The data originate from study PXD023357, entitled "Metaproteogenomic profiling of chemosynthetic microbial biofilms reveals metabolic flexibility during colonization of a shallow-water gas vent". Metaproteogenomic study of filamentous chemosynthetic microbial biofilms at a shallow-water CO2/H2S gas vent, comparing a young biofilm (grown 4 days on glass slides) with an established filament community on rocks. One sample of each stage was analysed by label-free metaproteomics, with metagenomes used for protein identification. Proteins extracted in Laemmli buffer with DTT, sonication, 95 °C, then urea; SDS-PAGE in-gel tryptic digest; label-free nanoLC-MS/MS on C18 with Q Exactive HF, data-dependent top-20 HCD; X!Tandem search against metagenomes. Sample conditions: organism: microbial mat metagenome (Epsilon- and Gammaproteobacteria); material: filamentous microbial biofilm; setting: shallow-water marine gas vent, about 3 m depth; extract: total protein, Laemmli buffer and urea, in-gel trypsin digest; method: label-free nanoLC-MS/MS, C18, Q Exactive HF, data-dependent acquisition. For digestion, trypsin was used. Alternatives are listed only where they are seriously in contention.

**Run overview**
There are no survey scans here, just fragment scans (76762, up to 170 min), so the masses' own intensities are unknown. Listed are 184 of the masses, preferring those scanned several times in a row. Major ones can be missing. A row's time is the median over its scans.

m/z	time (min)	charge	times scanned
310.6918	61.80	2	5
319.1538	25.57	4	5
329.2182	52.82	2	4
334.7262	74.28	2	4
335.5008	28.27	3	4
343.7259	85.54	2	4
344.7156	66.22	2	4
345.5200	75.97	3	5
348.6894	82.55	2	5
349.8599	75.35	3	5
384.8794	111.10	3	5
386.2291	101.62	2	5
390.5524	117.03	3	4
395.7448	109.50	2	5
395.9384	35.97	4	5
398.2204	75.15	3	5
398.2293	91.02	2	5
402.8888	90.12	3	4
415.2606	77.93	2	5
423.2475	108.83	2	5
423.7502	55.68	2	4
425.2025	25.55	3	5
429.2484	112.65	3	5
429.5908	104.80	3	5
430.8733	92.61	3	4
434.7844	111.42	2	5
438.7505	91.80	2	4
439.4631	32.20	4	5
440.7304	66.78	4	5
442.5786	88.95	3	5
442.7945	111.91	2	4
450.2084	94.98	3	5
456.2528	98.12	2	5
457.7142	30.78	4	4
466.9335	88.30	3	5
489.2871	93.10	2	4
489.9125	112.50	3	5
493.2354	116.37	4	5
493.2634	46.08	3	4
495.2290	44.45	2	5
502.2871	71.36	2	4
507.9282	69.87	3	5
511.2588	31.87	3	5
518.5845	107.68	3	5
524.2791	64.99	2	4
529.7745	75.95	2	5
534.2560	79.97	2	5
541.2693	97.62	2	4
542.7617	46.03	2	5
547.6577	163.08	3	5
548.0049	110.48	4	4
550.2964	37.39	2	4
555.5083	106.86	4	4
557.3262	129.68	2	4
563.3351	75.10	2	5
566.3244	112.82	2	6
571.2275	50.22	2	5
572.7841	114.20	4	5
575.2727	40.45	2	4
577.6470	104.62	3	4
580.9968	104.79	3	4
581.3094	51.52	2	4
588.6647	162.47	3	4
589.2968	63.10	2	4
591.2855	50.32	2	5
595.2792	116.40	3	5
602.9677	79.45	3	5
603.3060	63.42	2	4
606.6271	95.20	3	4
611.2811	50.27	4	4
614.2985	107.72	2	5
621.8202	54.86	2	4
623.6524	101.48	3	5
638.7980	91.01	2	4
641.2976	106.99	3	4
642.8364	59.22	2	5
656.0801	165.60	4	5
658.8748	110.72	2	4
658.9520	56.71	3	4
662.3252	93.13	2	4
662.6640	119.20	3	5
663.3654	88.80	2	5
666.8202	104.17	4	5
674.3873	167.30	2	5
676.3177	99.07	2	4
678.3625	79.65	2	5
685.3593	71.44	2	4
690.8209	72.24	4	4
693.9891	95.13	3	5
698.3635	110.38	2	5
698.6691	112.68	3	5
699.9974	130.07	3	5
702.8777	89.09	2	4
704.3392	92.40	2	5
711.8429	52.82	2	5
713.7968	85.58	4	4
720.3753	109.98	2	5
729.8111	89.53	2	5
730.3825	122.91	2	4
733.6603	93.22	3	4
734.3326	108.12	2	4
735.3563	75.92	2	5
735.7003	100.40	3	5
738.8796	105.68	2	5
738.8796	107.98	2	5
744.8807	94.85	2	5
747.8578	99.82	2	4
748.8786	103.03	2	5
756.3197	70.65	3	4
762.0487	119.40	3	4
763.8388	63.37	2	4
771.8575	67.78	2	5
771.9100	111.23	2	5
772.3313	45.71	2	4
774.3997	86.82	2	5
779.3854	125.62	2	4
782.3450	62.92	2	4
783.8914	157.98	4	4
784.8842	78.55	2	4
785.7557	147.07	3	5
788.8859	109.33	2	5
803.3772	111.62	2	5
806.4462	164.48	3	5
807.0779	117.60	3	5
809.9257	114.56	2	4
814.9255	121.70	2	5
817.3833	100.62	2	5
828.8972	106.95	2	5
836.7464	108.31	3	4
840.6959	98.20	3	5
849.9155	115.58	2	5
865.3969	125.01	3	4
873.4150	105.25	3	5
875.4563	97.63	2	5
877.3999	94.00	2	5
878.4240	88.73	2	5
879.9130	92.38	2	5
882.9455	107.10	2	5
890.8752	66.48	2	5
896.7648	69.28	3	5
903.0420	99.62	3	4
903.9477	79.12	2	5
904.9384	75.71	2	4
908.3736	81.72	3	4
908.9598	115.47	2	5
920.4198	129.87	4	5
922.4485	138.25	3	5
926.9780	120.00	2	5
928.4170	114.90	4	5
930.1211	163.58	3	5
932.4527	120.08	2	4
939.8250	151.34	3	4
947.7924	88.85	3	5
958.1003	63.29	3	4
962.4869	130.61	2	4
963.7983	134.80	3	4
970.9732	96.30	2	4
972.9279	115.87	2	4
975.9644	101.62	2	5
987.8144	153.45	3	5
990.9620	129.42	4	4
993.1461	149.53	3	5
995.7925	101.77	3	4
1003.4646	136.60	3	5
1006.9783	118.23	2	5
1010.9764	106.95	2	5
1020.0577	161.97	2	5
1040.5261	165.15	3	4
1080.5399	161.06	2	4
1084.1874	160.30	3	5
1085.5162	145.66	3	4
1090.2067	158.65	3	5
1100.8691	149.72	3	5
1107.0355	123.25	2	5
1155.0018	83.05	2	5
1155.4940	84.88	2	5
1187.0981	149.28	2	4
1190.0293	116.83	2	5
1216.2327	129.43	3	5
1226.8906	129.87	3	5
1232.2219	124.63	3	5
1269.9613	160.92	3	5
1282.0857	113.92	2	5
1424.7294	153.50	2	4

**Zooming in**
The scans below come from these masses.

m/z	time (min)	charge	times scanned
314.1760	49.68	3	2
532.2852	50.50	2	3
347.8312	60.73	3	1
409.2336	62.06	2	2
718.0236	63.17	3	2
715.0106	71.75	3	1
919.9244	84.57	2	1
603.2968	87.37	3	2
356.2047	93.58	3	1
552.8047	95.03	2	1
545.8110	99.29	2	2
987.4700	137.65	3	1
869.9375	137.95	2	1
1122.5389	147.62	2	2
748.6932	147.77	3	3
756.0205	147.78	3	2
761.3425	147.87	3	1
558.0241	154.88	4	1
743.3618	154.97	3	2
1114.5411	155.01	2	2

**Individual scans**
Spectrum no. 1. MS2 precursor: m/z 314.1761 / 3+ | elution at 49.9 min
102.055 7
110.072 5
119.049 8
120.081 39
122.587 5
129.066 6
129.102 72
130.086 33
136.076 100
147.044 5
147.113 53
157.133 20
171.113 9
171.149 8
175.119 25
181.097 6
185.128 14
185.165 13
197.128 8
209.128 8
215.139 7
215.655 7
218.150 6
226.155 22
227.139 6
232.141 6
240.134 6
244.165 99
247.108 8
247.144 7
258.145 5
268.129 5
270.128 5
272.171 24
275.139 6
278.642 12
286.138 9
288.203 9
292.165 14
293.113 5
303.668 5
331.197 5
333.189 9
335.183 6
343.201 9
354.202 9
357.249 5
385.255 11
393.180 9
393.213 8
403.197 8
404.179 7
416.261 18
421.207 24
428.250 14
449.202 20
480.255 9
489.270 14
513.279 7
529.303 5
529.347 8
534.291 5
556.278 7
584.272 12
Fragment matches: [(147.113, "y1"), (244.165, "y2"), (122.587, "y2^2+"), (357.249, "y3"), (292.165, "b2"), (421.207, "b3"), (584.272, "b4"), (129.102, "y1-H2O"), (130.086, "y1-NH3"), (226.155, "y2-H2O"), (227.139, "y2-NH3"), (275.139, "b2-NH3"), (403.197, "b3-H2O"), (404.179, "b3-NH3"), (393.213, "a3"), (556.278, "a4"), (240.134, "internal KE-H2O"), (258.145, "internal KE"), (293.113, "internal EY"), (534.291, "internal KEYL"), (102.055, "Imm-E"), (136.076, "Imm-Y")]
Best match: YKEYLPK (0.95)

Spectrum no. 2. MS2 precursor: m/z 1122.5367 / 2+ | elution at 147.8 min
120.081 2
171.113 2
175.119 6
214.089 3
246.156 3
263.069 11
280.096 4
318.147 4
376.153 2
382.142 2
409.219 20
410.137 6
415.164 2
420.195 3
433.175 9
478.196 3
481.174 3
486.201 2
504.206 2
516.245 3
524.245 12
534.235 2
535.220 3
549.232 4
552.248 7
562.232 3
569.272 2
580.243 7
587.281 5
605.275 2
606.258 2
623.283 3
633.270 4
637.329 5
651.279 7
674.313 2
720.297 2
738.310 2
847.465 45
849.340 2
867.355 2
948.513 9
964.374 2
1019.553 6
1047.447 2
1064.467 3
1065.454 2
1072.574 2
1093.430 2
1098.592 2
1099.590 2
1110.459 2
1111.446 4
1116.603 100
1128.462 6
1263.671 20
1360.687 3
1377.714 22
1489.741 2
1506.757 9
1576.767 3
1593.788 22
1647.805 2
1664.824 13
Fragment matches: [(175.119, "y1"), (246.156, "y2"), (409.219, "y3"), (524.245, "y4"), (637.329, "y5"), (847.465, "y7"), (948.513, "y8"), (1593.788, "y14"), (1664.824, "y15"), (171.113, "b2"), (318.147, "b3"), (433.175, "b4"), (580.243, "b5"), (651.279, "b6"), (1576.767, "y14-NH3"), (1647.805, "y15-NH3"), (415.164, "b4-H2O"), (516.245, "b5-CH4SO"), (562.232, "b5-H2O"), (587.281, "b6-CH4SO"), (633.270, "b6-H2O"), (552.248, "a5"), (623.283, "a6"), (376.153, "internal LM[Oxidation]D"), (410.137, "internal M[Oxidation]DF"), (481.174, "internal M[Oxidation]DFA"), (120.081, "Imm-F")]
Best match: GLM[Oxidation]DFAAENFPSTPLLDYAR (0.99)

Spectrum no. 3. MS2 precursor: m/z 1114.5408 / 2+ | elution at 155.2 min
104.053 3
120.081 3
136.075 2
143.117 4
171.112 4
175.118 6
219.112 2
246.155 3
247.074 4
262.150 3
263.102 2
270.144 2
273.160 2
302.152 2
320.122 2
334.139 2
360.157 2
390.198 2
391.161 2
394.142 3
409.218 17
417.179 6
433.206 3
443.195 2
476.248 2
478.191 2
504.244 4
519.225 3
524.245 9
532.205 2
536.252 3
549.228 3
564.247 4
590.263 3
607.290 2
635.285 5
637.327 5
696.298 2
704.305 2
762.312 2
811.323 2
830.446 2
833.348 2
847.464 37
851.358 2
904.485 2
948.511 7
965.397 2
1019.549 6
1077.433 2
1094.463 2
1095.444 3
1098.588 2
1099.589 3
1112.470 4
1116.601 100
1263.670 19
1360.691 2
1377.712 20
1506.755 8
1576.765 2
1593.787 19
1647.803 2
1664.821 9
Against scan 2, this peptide measures about 15.99 Da lighter. Recurring here: that scan's y2, y3, y4, y5, y7, y8, y14 and y15. Moved by the same mass: scan 2's b3 to 302.152, b4 to 417.179, b5 to 564.247, b6 to 635.285.
Fragment matches: [(175.118, "y1"), (246.155, "y2"), (409.218, "y3"), (524.245, "y4"), (637.327, "y5"), (847.464, "y7"), (948.511, "y8"), (1593.787, "y14"), (1664.821, "y15"), (171.112, "b2"), (302.152, "b3"), (417.179, "b4"), (564.247, "b5"), (635.285, "b6"), (830.446, "y7-NH3"), (1576.765, "y14-NH3"), (1647.803, "y15-NH3"), (143.117, "a2"), (536.252, "a5"), (607.290, "a6"), (334.139, "internal DFA"), (360.157, "internal LMD"), (391.161, "internal ENF"), (394.142, "internal MDF"), (433.206, "internal FPST"), (104.053, "Imm-M"), (120.081, "Imm-F"), (136.075, "Imm-Y")]
Best match: GLMDFAAENFPSTPLLDYAR (0.99)

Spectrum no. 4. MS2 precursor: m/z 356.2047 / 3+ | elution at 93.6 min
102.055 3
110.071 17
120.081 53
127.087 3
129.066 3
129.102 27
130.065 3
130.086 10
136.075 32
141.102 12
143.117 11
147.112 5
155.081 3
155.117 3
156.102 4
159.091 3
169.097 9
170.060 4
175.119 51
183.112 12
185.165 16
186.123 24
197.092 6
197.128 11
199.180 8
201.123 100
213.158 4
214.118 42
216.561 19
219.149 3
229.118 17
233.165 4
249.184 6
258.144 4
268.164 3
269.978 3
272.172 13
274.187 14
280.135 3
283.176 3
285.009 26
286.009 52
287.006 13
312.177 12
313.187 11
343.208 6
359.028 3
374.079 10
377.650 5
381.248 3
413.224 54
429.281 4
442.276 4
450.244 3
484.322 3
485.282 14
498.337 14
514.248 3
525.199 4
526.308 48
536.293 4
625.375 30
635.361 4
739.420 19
Fragment matches: [(175.119, "y1"), (312.177, "y2"), (413.224, "y3"), (526.308, "y4"), (625.375, "y5"), (739.420, "y6"), (229.118, "b2"), (201.123, "a2"), (313.187, "internal VNV"), (110.071, "Imm-H")]
Best match: DLVNVITHR (0.98)

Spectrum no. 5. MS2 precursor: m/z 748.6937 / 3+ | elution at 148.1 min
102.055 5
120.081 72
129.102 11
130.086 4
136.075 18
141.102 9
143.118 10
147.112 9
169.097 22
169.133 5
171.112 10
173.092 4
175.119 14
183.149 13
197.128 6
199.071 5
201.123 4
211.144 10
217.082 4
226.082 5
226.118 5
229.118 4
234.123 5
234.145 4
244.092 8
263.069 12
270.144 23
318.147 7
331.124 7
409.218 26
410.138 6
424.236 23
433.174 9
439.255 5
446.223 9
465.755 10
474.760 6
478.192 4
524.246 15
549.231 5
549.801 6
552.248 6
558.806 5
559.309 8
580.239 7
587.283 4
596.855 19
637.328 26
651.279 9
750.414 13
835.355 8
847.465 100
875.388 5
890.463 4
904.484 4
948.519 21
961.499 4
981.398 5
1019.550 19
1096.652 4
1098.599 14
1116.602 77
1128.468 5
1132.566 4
The same neutral mass as scan 2, in a different charge state and at about the same time. The peaks in common include that scan's b5, b6, y1, y3, y4, y5, y7 and y8.
Fragment matches: [(175.119, "y1"), (409.218, "y3"), (524.246, "y4"), (637.328, "y5"), (750.414, "y6"), (847.465, "y7"), (424.236, "y7^2+"), (948.519, "y8"), (474.760, "y8^2+"), (171.112, "b2"), (318.147, "b3"), (433.174, "b4"), (580.239, "b5"), (651.279, "b6"), (465.755, "y8-H2O^2+"), (587.283, "b6-CH4SO"), (143.118, "a2"), (552.248, "a5"), (183.149, "internal PL-CO"), (201.123, "internal LD-CO"), (211.144, "internal PL"), (226.082, "internal EN-H2O"), (229.118, "internal LD"), (244.092, "internal EN"), (263.069, "internal M[Oxidation]D"), (410.138, "internal M[Oxidation]DF"), (439.255, "internal PLLD"), (102.055, "Imm-E"), (120.081, "Imm-F"), (136.075, "Imm-Y")]
Best match: GLM[Oxidation]DFAAENFPSTPLLDYAR (0.99)

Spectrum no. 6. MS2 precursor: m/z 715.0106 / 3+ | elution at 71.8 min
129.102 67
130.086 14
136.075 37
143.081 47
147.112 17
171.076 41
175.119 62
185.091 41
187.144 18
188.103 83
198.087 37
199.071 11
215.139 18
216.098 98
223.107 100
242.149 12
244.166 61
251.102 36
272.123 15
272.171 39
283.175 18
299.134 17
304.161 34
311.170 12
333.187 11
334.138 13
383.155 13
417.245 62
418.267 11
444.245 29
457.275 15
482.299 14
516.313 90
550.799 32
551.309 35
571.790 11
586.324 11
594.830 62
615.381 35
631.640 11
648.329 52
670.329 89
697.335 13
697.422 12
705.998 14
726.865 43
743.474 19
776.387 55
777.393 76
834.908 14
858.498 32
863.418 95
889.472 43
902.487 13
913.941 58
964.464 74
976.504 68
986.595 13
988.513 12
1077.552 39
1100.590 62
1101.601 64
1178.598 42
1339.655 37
Fragment matches: [(175.119, "y1"), (304.161, "y2"), (417.245, "y3"), (516.313, "y4"), (615.381, "y5"), (743.474, "y6"), (858.498, "y7"), (986.595, "y8"), (551.309, "y9^2+"), (594.830, "y10^2+"), (1339.655, "y11"), (670.329, "y11^2+"), (726.865, "y12^2+"), (777.393, "y13^2+"), (834.908, "y14^2+"), (863.418, "y15^2+"), (913.941, "y16^2+"), (964.464, "y17^2+"), (216.098, "b2"), (586.324, "y10-NH3^2+"), (198.087, "b2-H2O"), (199.071, "b2-NH3"), (299.134, "b3-H2O"), (188.103, "a2"), (187.144, "internal TL-CO"), (215.139, "internal TL")]
Best match: NTTTGDTLC[Trioxidation]SDKDKVVLER (0.90)

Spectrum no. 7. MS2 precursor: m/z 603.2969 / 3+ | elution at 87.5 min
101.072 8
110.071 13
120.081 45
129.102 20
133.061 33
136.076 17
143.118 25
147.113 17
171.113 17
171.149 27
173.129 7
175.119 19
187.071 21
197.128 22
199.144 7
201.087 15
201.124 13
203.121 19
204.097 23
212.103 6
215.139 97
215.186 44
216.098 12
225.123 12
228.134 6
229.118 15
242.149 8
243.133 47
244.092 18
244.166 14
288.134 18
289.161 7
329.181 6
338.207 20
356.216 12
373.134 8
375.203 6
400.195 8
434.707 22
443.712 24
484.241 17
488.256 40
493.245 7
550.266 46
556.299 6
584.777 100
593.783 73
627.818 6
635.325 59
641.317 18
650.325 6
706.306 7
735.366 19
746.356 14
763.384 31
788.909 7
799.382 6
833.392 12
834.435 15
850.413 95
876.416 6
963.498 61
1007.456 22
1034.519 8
Fragment matches: [(133.061, "y1"), (204.097, "y2"), (556.299, "b4"), (799.382, "b6"), (400.195, "b6^2+"), (443.712, "b7^2+"), (493.245, "b8^2+"), (550.266, "b9^2+"), (593.783, "b10^2+"), (650.325, "b11^2+"), (187.071, "y2-NH3"), (120.081, "b2-NH3^2+"), (434.707, "b7-H2O^2+"), (484.241, "b8-H2O^2+"), (584.777, "b10-H2O^2+"), (641.317, "b11-H2O^2+"), (110.071, "Imm-H"), (136.076, "Imm-Y")]
Best match: RVYHNESVNSIFGTAN (0.95)

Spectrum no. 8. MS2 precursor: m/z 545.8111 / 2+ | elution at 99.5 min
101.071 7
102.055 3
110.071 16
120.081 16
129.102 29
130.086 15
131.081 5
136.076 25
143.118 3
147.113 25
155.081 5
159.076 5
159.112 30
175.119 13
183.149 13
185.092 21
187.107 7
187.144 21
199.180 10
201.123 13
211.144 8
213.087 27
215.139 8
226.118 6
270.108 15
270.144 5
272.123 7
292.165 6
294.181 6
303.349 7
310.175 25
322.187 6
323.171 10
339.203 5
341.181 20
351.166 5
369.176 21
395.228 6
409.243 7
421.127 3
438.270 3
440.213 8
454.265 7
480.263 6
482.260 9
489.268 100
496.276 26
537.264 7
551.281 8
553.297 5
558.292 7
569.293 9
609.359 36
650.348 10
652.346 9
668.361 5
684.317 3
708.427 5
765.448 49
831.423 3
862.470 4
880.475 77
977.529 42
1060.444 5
Fragment matches: [(147.113, "y1"), (310.175, "y2"), (409.243, "y3"), (496.276, "y4"), (609.359, "y5"), (708.427, "y6"), (765.448, "y7"), (880.475, "y8"), (977.529, "y9"), (489.268, "y9^2+"), (211.144, "b2"), (482.260, "b5"), (129.102, "y1-H2O"), (130.086, "y1-NH3"), (292.165, "y2-H2O"), (862.470, "y8-H2O"), (480.263, "y9-H2O^2+"), (183.149, "a2"), (454.265, "a5"), (159.112, "internal SV-CO"), (185.092, "internal PD-CO"), (187.107, "internal SV"), (201.123, "internal IS"), (213.087, "internal PD"), (270.108, "internal PDG"), (272.123, "internal DGV"), (369.176, "internal PDGV"), (569.293, "internal PDGVIS"), (136.076, "Imm-Y")]
Best match: IPDGVISVYK (0.99)

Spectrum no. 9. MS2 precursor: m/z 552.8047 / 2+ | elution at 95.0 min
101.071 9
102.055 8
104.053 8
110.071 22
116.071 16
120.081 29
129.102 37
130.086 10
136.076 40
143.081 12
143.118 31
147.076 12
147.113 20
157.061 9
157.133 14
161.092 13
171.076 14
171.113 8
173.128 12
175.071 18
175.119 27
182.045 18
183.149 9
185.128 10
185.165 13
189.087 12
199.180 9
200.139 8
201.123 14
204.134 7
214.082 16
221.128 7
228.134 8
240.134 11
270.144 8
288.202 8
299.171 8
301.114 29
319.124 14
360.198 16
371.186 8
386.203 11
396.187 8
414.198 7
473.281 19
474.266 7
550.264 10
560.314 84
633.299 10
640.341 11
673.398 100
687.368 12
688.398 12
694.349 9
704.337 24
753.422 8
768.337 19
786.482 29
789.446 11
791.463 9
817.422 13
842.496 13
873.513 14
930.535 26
Fragment matches: [(175.119, "y1"), (360.198, "y3"), (473.281, "y4"), (560.314, "y5"), (673.398, "y6"), (786.482, "y7"), (873.513, "y8"), (930.535, "y9"), (175.071, "b2"), (319.124, "b4"), (157.061, "b2-H2O"), (214.082, "b3-H2O"), (301.114, "b4-H2O"), (414.198, "b5-H2O"), (147.076, "a2"), (299.171, "internal LAN"), (386.203, "internal SLAN")]
Best match: SSGSILSLANR (0.99)

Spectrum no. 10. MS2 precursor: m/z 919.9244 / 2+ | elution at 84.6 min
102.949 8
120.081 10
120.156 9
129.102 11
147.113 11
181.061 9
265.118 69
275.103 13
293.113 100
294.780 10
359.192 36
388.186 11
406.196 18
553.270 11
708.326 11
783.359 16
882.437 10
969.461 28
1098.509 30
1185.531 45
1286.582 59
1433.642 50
Fragment matches: [(147.113, "y1"), (359.192, "y3"), (783.359, "y7"), (882.437, "y8"), (969.461, "y9"), (1098.509, "y10"), (1185.531, "y11"), (1433.642, "y13"), (293.113, "b2"), (406.196, "b3"), (553.270, "b4"), (1286.582, "b11"), (129.102, "y1-H2O"), (708.326, "y13-H2O^2+"), (275.103, "b2-H2O"), (388.186, "b3-H2O"), (265.118, "a2"), (120.081, "Imm-F")]
Best match: EYIFTSESVTEGHPDK (0.99)

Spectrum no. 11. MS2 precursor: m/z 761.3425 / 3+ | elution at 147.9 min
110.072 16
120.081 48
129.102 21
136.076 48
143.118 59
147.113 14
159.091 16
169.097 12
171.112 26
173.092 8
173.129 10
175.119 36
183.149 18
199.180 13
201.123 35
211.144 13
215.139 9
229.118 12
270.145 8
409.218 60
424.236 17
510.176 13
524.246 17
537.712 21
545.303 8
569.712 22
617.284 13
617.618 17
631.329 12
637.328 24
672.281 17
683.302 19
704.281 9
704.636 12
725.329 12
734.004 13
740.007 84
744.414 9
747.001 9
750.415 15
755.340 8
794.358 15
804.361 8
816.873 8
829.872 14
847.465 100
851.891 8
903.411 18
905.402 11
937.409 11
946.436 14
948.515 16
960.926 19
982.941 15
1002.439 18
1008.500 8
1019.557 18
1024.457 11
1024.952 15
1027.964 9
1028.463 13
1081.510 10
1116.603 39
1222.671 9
Compared with scan 5, this peptide measures about 37.95 Da heavier. Recurring here: scan 5's y1, y3, y4, y5, y6, y7, y7^2+ and y8.
Fragment matches: [(175.119, "y1"), (409.218, "y3"), (524.246, "y4"), (637.328, "y5"), (750.415, "y6"), (847.465, "y7"), (424.236, "y7^2+"), (948.515, "y8"), (851.891, "y15^2+"), (982.941, "y17^2+"), (704.636, "y18^3+"), (171.112, "b2"), (631.329, "y11-H2O^2+"), (143.118, "a2"), (740.007, "parent-CH4SO^3+"), (755.340, "parent-H2O^3+"), (183.149, "internal PL-CO"), (201.123, "internal LD-CO"), (211.144, "internal PL"), (229.118, "internal LD"), (120.081, "Imm-F"), (136.076, "Imm-Y")]
Best match: GLM[Oxidation]DFAAENFPSTPLLDYAR + a calcium ion in place of two protons (+37.947 Da) (site open) (0.85)

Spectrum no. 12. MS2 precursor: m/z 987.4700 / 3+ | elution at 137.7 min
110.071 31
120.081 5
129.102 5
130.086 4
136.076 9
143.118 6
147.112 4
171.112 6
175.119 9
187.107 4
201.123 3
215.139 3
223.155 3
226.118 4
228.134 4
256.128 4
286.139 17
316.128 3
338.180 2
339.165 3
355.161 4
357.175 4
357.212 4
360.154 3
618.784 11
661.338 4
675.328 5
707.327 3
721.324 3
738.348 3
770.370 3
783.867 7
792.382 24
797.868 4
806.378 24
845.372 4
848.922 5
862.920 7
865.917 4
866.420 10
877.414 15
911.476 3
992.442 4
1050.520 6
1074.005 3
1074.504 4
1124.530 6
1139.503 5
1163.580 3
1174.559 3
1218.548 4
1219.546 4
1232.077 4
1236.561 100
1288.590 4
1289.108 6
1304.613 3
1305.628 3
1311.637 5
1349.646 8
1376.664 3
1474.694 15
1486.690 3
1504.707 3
Fragment matches: [(175.119, "y1"), (661.338, "y5"), (877.414, "y7"), (992.442, "y8"), (1139.503, "y9"), (1236.561, "y10"), (618.784, "y10^2+"), (1349.646, "y11"), (675.328, "y11^2+"), (1074.005, "y17^2+"), (1124.530, "y18^2+"), (1288.590, "y21^2+"), (171.112, "b2"), (286.139, "b3"), (1050.520, "b10"), (1311.637, "b12"), (1474.694, "b13"), (806.378, "b14^2+"), (862.920, "b15^2+"), (1218.548, "y10-H2O"), (797.868, "b14-NH3^2+"), (143.118, "a2"), (201.123, "internal VT"), (338.180, "internal VTH"), (360.154, "internal PFD"), (110.071, "Imm-H"), (120.081, "Imm-F"), (136.076, "Imm-Y"), (1074.504, "y17^2+ isotope"), (1219.546, "y10-H2O isotope")]
Best match: GLDVNDVTHVFNYHIPFDSESYVHR (0.99)

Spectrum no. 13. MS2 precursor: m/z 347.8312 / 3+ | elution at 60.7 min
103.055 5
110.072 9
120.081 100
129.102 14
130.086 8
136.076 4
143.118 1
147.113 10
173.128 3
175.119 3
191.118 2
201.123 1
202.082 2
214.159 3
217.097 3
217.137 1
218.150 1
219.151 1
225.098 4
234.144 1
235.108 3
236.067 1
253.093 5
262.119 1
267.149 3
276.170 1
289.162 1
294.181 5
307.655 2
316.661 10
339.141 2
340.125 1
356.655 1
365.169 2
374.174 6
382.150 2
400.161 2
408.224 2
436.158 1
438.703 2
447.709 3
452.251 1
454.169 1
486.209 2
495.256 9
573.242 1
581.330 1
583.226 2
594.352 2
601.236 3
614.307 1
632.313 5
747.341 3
Fragment matches: [(147.113, "y1"), (294.181, "y2"), (408.224, "y3"), (495.256, "y4"), (632.313, "y5"), (316.661, "y5^2+"), (747.341, "y6"), (374.174, "y6^2+"), (447.709, "y7^2+"), (129.102, "y1-H2O"), (130.086, "y1-NH3"), (276.170, "y2-H2O"), (614.307, "y5-H2O"), (307.655, "y5-H2O^2+"), (365.169, "y6-H2O^2+"), (438.703, "y7-H2O^2+"), (267.149, "a2"), (202.082, "internal SN"), (225.098, "internal HS"), (253.093, "internal DH"), (262.119, "internal NF"), (339.141, "internal HSN"), (340.125, "internal DHS"), (400.161, "internal FDH"), (454.169, "internal DHSN"), (486.209, "internal HSNF"), (110.072, "Imm-H"), (120.081, "Imm-F")]
Best match: FFDHSNFK (0.99)

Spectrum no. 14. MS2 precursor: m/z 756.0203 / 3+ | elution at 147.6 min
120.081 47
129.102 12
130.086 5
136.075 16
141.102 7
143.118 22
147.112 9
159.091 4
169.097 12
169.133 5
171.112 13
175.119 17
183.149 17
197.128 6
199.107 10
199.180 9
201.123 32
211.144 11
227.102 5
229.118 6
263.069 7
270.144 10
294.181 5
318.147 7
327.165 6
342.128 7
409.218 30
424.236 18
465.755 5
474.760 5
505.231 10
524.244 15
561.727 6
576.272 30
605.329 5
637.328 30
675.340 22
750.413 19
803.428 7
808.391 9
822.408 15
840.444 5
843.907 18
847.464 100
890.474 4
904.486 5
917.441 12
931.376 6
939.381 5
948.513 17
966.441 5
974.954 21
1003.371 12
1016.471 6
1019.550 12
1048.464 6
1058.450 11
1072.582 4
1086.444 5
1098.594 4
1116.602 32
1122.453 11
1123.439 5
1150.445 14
Compared with scan 5, the neutral mass is about 21.98 Da heavier. Shared peaks include scan 5's y3, y4, y5, y6, y7, y7^2+, y8 and y8^2+.
Fragment matches: [(175.119, "y1"), (409.218, "y3"), (524.244, "y4"), (637.328, "y5"), (750.413, "y6"), (847.464, "y7"), (424.236, "y7^2+"), (948.513, "y8"), (474.760, "y8^2+"), (808.391, "y14^2+"), (843.907, "y15^2+"), (917.441, "y16^2+"), (974.954, "y17^2+"), (1048.464, "y18^2+"), (171.112, "b2"), (318.147, "b3"), (465.755, "y8-H2O^2+"), (966.441, "y17-NH3^2+"), (1016.471, "y18-CH4SO^2+"), (143.118, "a2"), (183.149, "internal PL-CO"), (199.107, "internal TP"), (201.123, "internal LD-CO"), (211.144, "internal PL"), (229.118, "internal LD"), (263.069, "internal M[Oxidation]D"), (120.081, "Imm-F"), (136.075, "Imm-Y")]
Best match: GLM[Oxidation]DFAAENFPSTPLLDYAR and a sodium ion in place of a proton (+21.982 Da), position not fixed by the fragments (0.90)

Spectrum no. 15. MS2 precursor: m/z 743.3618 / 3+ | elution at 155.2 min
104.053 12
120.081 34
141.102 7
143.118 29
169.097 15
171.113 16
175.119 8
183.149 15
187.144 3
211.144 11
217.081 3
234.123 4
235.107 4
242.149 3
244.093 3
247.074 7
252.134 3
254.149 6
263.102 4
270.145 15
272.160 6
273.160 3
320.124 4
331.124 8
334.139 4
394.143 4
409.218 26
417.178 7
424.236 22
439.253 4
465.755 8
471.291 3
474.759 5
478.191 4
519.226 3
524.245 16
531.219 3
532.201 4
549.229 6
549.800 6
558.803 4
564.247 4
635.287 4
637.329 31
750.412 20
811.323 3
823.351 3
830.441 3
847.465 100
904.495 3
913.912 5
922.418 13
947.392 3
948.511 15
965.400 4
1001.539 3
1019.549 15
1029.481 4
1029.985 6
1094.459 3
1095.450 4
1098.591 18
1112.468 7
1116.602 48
The same neutral mass as scan 3, at another charge and at about the same time. The peaks in common include that scan's b5, b6, y1, y3, y4, y5, y7 and y8.
Fragment matches: [(175.119, "y1"), (409.218, "y3"), (524.245, "y4"), (637.329, "y5"), (750.412, "y6"), (847.465, "y7"), (424.236, "y7^2+"), (948.511, "y8"), (474.759, "y8^2+"), (1029.481, "y18^2+"), (171.113, "b2"), (417.178, "b4"), (564.247, "b5"), (635.287, "b6"), (830.441, "y7-NH3"), (465.755, "y8-H2O^2+"), (143.118, "a2"), (183.149, "internal PL-CO"), (211.144, "internal PL"), (235.107, "internal YA"), (244.093, "internal EN"), (247.074, "internal MD"), (263.102, "internal DF"), (334.139, "internal DFA"), (394.143, "internal MDF"), (439.253, "internal PLLD"), (104.053, "Imm-M"), (120.081, "Imm-F"), (1029.985, "y18^2+ isotope")]
Best match: GLMDFAAENFPSTPLLDYAR (0.99)

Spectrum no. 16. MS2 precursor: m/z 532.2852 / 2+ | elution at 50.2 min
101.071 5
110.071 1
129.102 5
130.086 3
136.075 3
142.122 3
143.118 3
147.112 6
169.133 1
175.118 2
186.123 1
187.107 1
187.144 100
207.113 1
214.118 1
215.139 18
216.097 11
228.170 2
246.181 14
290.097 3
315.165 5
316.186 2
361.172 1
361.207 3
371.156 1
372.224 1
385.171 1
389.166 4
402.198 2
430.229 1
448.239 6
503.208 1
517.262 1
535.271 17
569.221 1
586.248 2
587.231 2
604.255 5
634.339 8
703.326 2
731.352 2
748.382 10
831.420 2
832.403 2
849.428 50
Fragment matches: [(147.112, "y1"), (246.181, "y2"), (361.207, "y3"), (448.239, "y4"), (535.271, "y5"), (634.339, "y6"), (748.382, "y7"), (849.428, "y8"), (215.139, "b2"), (316.186, "b3"), (430.229, "b4"), (129.102, "y1-H2O"), (130.086, "y1-NH3"), (228.170, "y2-H2O"), (517.262, "y5-H2O"), (731.352, "y7-NH3"), (831.420, "y8-H2O"), (832.403, "y8-NH3"), (187.144, "a2"), (186.123, "internal NV-CO"), (187.107, "internal VS"), (214.118, "internal NV"), (216.097, "internal TN"), (290.097, "internal SSD"), (315.165, "internal TNV"), (389.166, "internal VSSD"), (402.198, "internal TNVS")]
Best match: TITNVSSDVK (0.99)

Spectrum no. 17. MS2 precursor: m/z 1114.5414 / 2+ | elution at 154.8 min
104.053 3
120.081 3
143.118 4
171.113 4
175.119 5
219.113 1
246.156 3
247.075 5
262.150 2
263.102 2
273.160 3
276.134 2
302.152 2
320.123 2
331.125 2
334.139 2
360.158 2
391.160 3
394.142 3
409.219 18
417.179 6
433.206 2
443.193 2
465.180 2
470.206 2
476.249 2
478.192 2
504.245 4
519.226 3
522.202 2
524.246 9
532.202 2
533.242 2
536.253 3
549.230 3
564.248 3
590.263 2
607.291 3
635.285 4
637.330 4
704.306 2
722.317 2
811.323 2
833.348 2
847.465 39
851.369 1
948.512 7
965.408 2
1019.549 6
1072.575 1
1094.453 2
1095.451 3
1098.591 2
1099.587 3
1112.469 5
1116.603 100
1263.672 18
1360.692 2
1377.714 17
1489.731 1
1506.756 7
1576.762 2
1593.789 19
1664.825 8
The same precursor as scan 3 and at about the same time. The peaks in common include that scan's y2, y3, y4, y5, y7, y8, y14 and y15.
Fragment matches: [(175.119, "y1"), (246.156, "y2"), (409.219, "y3"), (524.246, "y4"), (637.330, "y5"), (847.465, "y7"), (948.512, "y8"), (1593.789, "y14"), (1664.825, "y15"), (171.113, "b2"), (302.152, "b3"), (417.179, "b4"), (564.248, "b5"), (635.285, "b6"), (1576.762, "y14-NH3"), (143.118, "a2"), (536.253, "a5"), (607.291, "a6"), (334.139, "internal DFA"), (360.158, "internal LMD"), (391.160, "internal ENF"), (394.142, "internal MDF"), (433.206, "internal FPST"), (465.180, "internal MDFA"), (104.053, "Imm-M"), (120.081, "Imm-F")]
Best match: GLMDFAAENFPSTPLLDYAR (0.99)

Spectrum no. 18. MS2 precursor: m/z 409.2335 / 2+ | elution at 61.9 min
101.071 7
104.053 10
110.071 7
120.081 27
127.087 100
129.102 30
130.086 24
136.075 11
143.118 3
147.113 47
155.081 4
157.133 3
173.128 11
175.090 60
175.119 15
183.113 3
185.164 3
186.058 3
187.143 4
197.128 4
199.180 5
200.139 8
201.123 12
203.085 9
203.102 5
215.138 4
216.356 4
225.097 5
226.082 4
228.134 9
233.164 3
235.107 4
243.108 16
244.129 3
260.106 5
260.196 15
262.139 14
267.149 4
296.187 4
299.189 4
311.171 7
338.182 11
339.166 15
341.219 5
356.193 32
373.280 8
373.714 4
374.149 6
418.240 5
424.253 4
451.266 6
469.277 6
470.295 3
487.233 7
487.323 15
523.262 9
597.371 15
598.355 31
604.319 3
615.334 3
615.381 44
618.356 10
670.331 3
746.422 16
Fragment matches: [(147.113, "y1"), (260.196, "y2"), (373.280, "y3"), (487.323, "y4"), (615.381, "y5"), (746.422, "y6"), (373.714, "y6^2+"), (203.085, "b2"), (129.102, "y1-H2O"), (130.086, "y1-NH3"), (470.295, "y4-NH3"), (598.355, "y5-NH3"), (175.090, "a2"), (341.219, "internal NLI"), (356.193, "internal QNL"), (374.149, "internal MQN"), (469.277, "internal QNLI"), (487.233, "internal MQNL"), (101.071, "Imm-Q"), (104.053, "Imm-M")]
Best match: AMQNLIK (0.75); else AMQNLLK (0.25)
Mass alone cannot separate the I and L versions.

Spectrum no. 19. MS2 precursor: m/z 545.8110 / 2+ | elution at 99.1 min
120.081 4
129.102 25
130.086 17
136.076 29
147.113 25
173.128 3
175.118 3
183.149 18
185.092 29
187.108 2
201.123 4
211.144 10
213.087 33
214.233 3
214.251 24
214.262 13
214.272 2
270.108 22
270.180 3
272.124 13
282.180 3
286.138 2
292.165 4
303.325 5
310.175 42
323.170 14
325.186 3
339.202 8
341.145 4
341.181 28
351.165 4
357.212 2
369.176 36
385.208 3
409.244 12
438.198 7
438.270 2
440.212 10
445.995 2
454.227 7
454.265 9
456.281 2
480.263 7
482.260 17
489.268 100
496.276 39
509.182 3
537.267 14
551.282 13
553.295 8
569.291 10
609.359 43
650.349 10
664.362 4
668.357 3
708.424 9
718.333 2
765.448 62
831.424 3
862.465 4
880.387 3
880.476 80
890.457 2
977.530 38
Same precursor as scan 8 and at about the same time. The peaks in common include scan 8's y3, y4, y5, y6, y7, y8, y9 and y9^2+.
Fragment matches: [(147.113, "y1"), (310.175, "y2"), (409.244, "y3"), (496.276, "y4"), (609.359, "y5"), (708.424, "y6"), (765.448, "y7"), (880.476, "y8"), (977.530, "y9"), (489.268, "y9^2+"), (211.144, "b2"), (482.260, "b5"), (129.102, "y1-H2O"), (130.086, "y1-NH3"), (292.165, "y2-H2O"), (862.465, "y8-H2O"), (480.263, "y9-H2O^2+"), (664.362, "b7-H2O"), (183.149, "a2"), (454.265, "a5"), (173.128, "internal IS-CO"), (185.092, "internal PD-CO"), (187.108, "internal SV"), (201.123, "internal IS"), (213.087, "internal PD"), (270.108, "internal PDG"), (270.180, "internal GVI"), (272.124, "internal DGV"), (357.212, "internal GVIS"), (369.176, "internal PDGV"), (385.208, "internal DGVI"), (569.291, "internal PDGVIS"), (136.076, "Imm-Y")]
Best match: IPDGVISVYK (0.99)

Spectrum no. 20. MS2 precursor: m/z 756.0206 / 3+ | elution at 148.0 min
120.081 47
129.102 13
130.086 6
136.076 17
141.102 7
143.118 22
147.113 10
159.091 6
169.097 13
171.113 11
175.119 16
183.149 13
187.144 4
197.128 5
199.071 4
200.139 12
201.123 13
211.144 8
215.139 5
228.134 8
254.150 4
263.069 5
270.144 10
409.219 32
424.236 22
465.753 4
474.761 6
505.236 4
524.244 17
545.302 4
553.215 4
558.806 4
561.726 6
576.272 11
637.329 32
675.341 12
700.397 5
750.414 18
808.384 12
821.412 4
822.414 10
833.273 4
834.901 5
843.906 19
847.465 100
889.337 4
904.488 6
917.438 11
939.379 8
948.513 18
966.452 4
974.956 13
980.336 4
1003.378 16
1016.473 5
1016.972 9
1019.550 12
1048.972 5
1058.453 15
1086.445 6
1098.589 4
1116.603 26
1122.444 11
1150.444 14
Same precursor as scan 14 and at about the same time. Recurring here: that scan's y7, y7^2+, y8, y8^2+, y14^2+, y15^2+, y16^2+ and y17^2+.
Fragment matches: [(175.119, "y1"), (409.219, "y3"), (524.244, "y4"), (637.329, "y5"), (750.414, "y6"), (847.465, "y7"), (424.236, "y7^2+"), (948.513, "y8"), (474.761, "y8^2+"), (808.384, "y14^2+"), (843.906, "y15^2+"), (917.438, "y16^2+"), (974.956, "y17^2+"), (171.113, "b2"), (465.753, "y8-H2O^2+"), (834.901, "y15-H2O^2+"), (254.150, "b3-CH4SO"), (143.118, "a2"), (183.149, "internal PL-CO"), (211.144, "internal PL"), (263.069, "internal M[Oxidation]D"), (120.081, "Imm-F"), (136.076, "Imm-Y")]
Best match: GLM[Oxidation]DFAAENFPSTPLLDYAR with a sodium ion in place of a proton (+21.982 Da); the site is not settled (0.90)

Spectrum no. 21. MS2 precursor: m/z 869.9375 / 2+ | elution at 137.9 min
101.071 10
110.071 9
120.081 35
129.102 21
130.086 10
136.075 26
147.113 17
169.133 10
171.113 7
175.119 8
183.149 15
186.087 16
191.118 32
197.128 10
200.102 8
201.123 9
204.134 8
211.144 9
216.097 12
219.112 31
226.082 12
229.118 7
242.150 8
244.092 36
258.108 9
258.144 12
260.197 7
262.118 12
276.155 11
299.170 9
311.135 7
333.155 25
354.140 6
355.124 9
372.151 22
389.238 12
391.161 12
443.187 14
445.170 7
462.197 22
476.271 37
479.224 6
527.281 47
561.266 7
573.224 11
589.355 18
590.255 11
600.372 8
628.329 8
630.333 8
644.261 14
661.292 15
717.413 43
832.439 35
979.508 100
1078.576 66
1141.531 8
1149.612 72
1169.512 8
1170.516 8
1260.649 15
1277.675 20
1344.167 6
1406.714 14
Fragment matches: [(147.113, "y1"), (276.155, "y2"), (389.238, "y3"), (476.271, "y4"), (589.355, "y5"), (717.413, "y7"), (832.439, "y8"), (979.508, "y9"), (1078.576, "y10"), (1149.612, "y11"), (1277.675, "y12"), (1406.714, "y13"), (219.112, "b2"), (333.155, "b3"), (462.197, "b4"), (590.255, "b5"), (661.292, "b6"), (129.102, "y1-H2O"), (130.086, "y1-NH3"), (258.144, "y2-H2O"), (1260.649, "y12-NH3"), (630.333, "y12-H2O^2+"), (445.170, "b4-NH3"), (573.224, "b5-NH3"), (644.261, "b6-NH3"), (191.118, "a2"), (171.113, "internal AV"), (200.102, "internal QA"), (201.123, "internal LS"), (216.097, "internal NE-CO"), (226.082, "internal NE-H2O"), (242.150, "internal GAL"), (244.092, "internal NE"), (258.108, "internal EQ"), (262.118, "internal FN"), (299.170, "internal QAV"), (354.140, "internal NEQ-H2O"), (372.151, "internal NEQ"), (391.161, "internal FNE"), (443.187, "internal NEQA"), (101.071, "Imm-Q"), (120.081, "Imm-F")]
Best match: AFNEQAVFDGALSLEK (0.99)

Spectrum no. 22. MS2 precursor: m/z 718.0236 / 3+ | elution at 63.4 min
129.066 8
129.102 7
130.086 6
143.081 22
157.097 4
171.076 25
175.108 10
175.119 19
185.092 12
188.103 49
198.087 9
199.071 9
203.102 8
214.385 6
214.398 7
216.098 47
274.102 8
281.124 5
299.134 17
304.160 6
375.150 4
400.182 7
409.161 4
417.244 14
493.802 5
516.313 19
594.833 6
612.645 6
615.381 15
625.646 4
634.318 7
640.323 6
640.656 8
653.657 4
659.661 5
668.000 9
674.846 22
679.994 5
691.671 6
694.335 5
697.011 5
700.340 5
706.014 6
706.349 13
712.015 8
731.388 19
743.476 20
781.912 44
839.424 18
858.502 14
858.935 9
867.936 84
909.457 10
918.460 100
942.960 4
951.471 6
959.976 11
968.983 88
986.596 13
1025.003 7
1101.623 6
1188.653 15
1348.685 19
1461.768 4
Against scan 6, the neutral mass is about 9.04 Da heavier. Shared peaks include that scan's y2, y3, y4, y5, y6, y7, y8 and y10^2+. Shifted by that mass, divided by the ion's charge: scan 6's y11 to 1348.685, y11^2+ to 674.846, y12^2+ to 731.388, y13^2+ to 781.912, y14^2+ to 839.424.
Fragment matches: [(175.119, "y1"), (304.160, "y2"), (417.244, "y3"), (516.313, "y4"), (615.381, "y5"), (743.476, "y6"), (858.502, "y7"), (986.596, "y8"), (493.802, "y8^2+"), (1101.623, "y9"), (1188.653, "y10"), (594.833, "y10^2+"), (1348.685, "y11"), (674.846, "y11^2+"), (1461.768, "y12"), (731.388, "y12^2+"), (781.912, "y13^2+"), (839.424, "y14^2+"), (867.936, "y15^2+"), (918.460, "y16^2+"), (612.645, "y16^3+"), (968.983, "y17^2+"), (216.098, "b2"), (858.935, "y15-H2O^2+"), (909.457, "y16-H2O^2+"), (959.976, "y17-H2O^2+"), (198.087, "b2-H2O"), (199.071, "b2-NH3"), (299.134, "b3-H2O"), (400.182, "b4-H2O"), (188.103, "a2"), (712.015, "parent-H2O^3+"), (175.108, "internal TT-CO"), (185.092, "internal TT-H2O"), (203.102, "internal TT"), (274.102, "internal TGD"), (375.150, "internal TTGD")]
Best match: NTTTGDTLC[Carbamidomethyl]SDKDKVVLER (0.99)

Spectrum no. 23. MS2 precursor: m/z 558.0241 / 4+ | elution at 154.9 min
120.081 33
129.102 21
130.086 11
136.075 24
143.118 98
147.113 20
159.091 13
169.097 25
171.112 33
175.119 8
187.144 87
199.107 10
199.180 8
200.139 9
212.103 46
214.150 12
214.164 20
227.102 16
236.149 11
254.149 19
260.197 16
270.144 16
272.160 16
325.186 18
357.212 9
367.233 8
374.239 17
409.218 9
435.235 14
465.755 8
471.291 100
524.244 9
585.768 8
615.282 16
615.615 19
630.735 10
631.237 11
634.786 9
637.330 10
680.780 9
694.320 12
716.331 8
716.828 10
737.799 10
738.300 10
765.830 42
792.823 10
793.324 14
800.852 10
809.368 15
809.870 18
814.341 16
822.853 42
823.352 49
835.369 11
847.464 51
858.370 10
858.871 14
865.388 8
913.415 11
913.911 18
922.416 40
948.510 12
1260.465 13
Fragment matches: [(175.119, "y1"), (409.218, "y3"), (524.244, "y4"), (637.330, "y5"), (847.464, "y7"), (948.510, "y8"), (171.112, "b2"), (835.369, "b8"), (465.755, "y8-H2O^2+"), (143.118, "a2"), (120.081, "Imm-F"), (136.075, "Imm-Y")]
Best match: GLMDFAAENFPSTPLLDYAR as its M+1 isotope (0.90)

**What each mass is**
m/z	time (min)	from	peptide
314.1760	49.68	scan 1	YKEYLPK
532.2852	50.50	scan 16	TITNVSSDVK
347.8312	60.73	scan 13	FFDHSNFK
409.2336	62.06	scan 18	AMQNLIK (I or L uncertain)
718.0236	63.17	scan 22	NTTTGDTLC[Carbamidomethyl]SDKDKVVLER
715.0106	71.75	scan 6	NTTTGDTLC[Trioxidation]SDKDKVVLER
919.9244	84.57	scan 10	EYIFTSESVTEGHPDK
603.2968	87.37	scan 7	RVYHNESVNSIFGTAN
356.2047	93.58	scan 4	DLVNVITHR
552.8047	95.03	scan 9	SSGSILSLANR
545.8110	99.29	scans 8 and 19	IPDGVISVYK
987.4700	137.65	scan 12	GLDVNDVTHVFNYHIPFDSESYVHR
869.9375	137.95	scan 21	AFNEQAVFDGALSLEK
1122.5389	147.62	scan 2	GLM[Oxidation]DFAAENFPSTPLLDYAR
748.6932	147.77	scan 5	GLM[Oxidation]DFAAENFPSTPLLDYAR
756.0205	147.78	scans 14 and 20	GLM[Oxidation]DFAAENFPSTPLLDYAR with a sodium ion in place of a proton (+21.982 Da); the site is not settled
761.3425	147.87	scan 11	GLM[Oxidation]DFAAENFPSTPLLDYAR plus a calcium ion in place of two protons (+37.947 Da), site not determined
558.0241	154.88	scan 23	GLMDFAAENFPSTPLLDYAR as its M+1 isotope
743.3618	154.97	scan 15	GLMDFAAENFPSTPLLDYAR
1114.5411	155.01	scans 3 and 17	GLMDFAAENFPSTPLLDYAR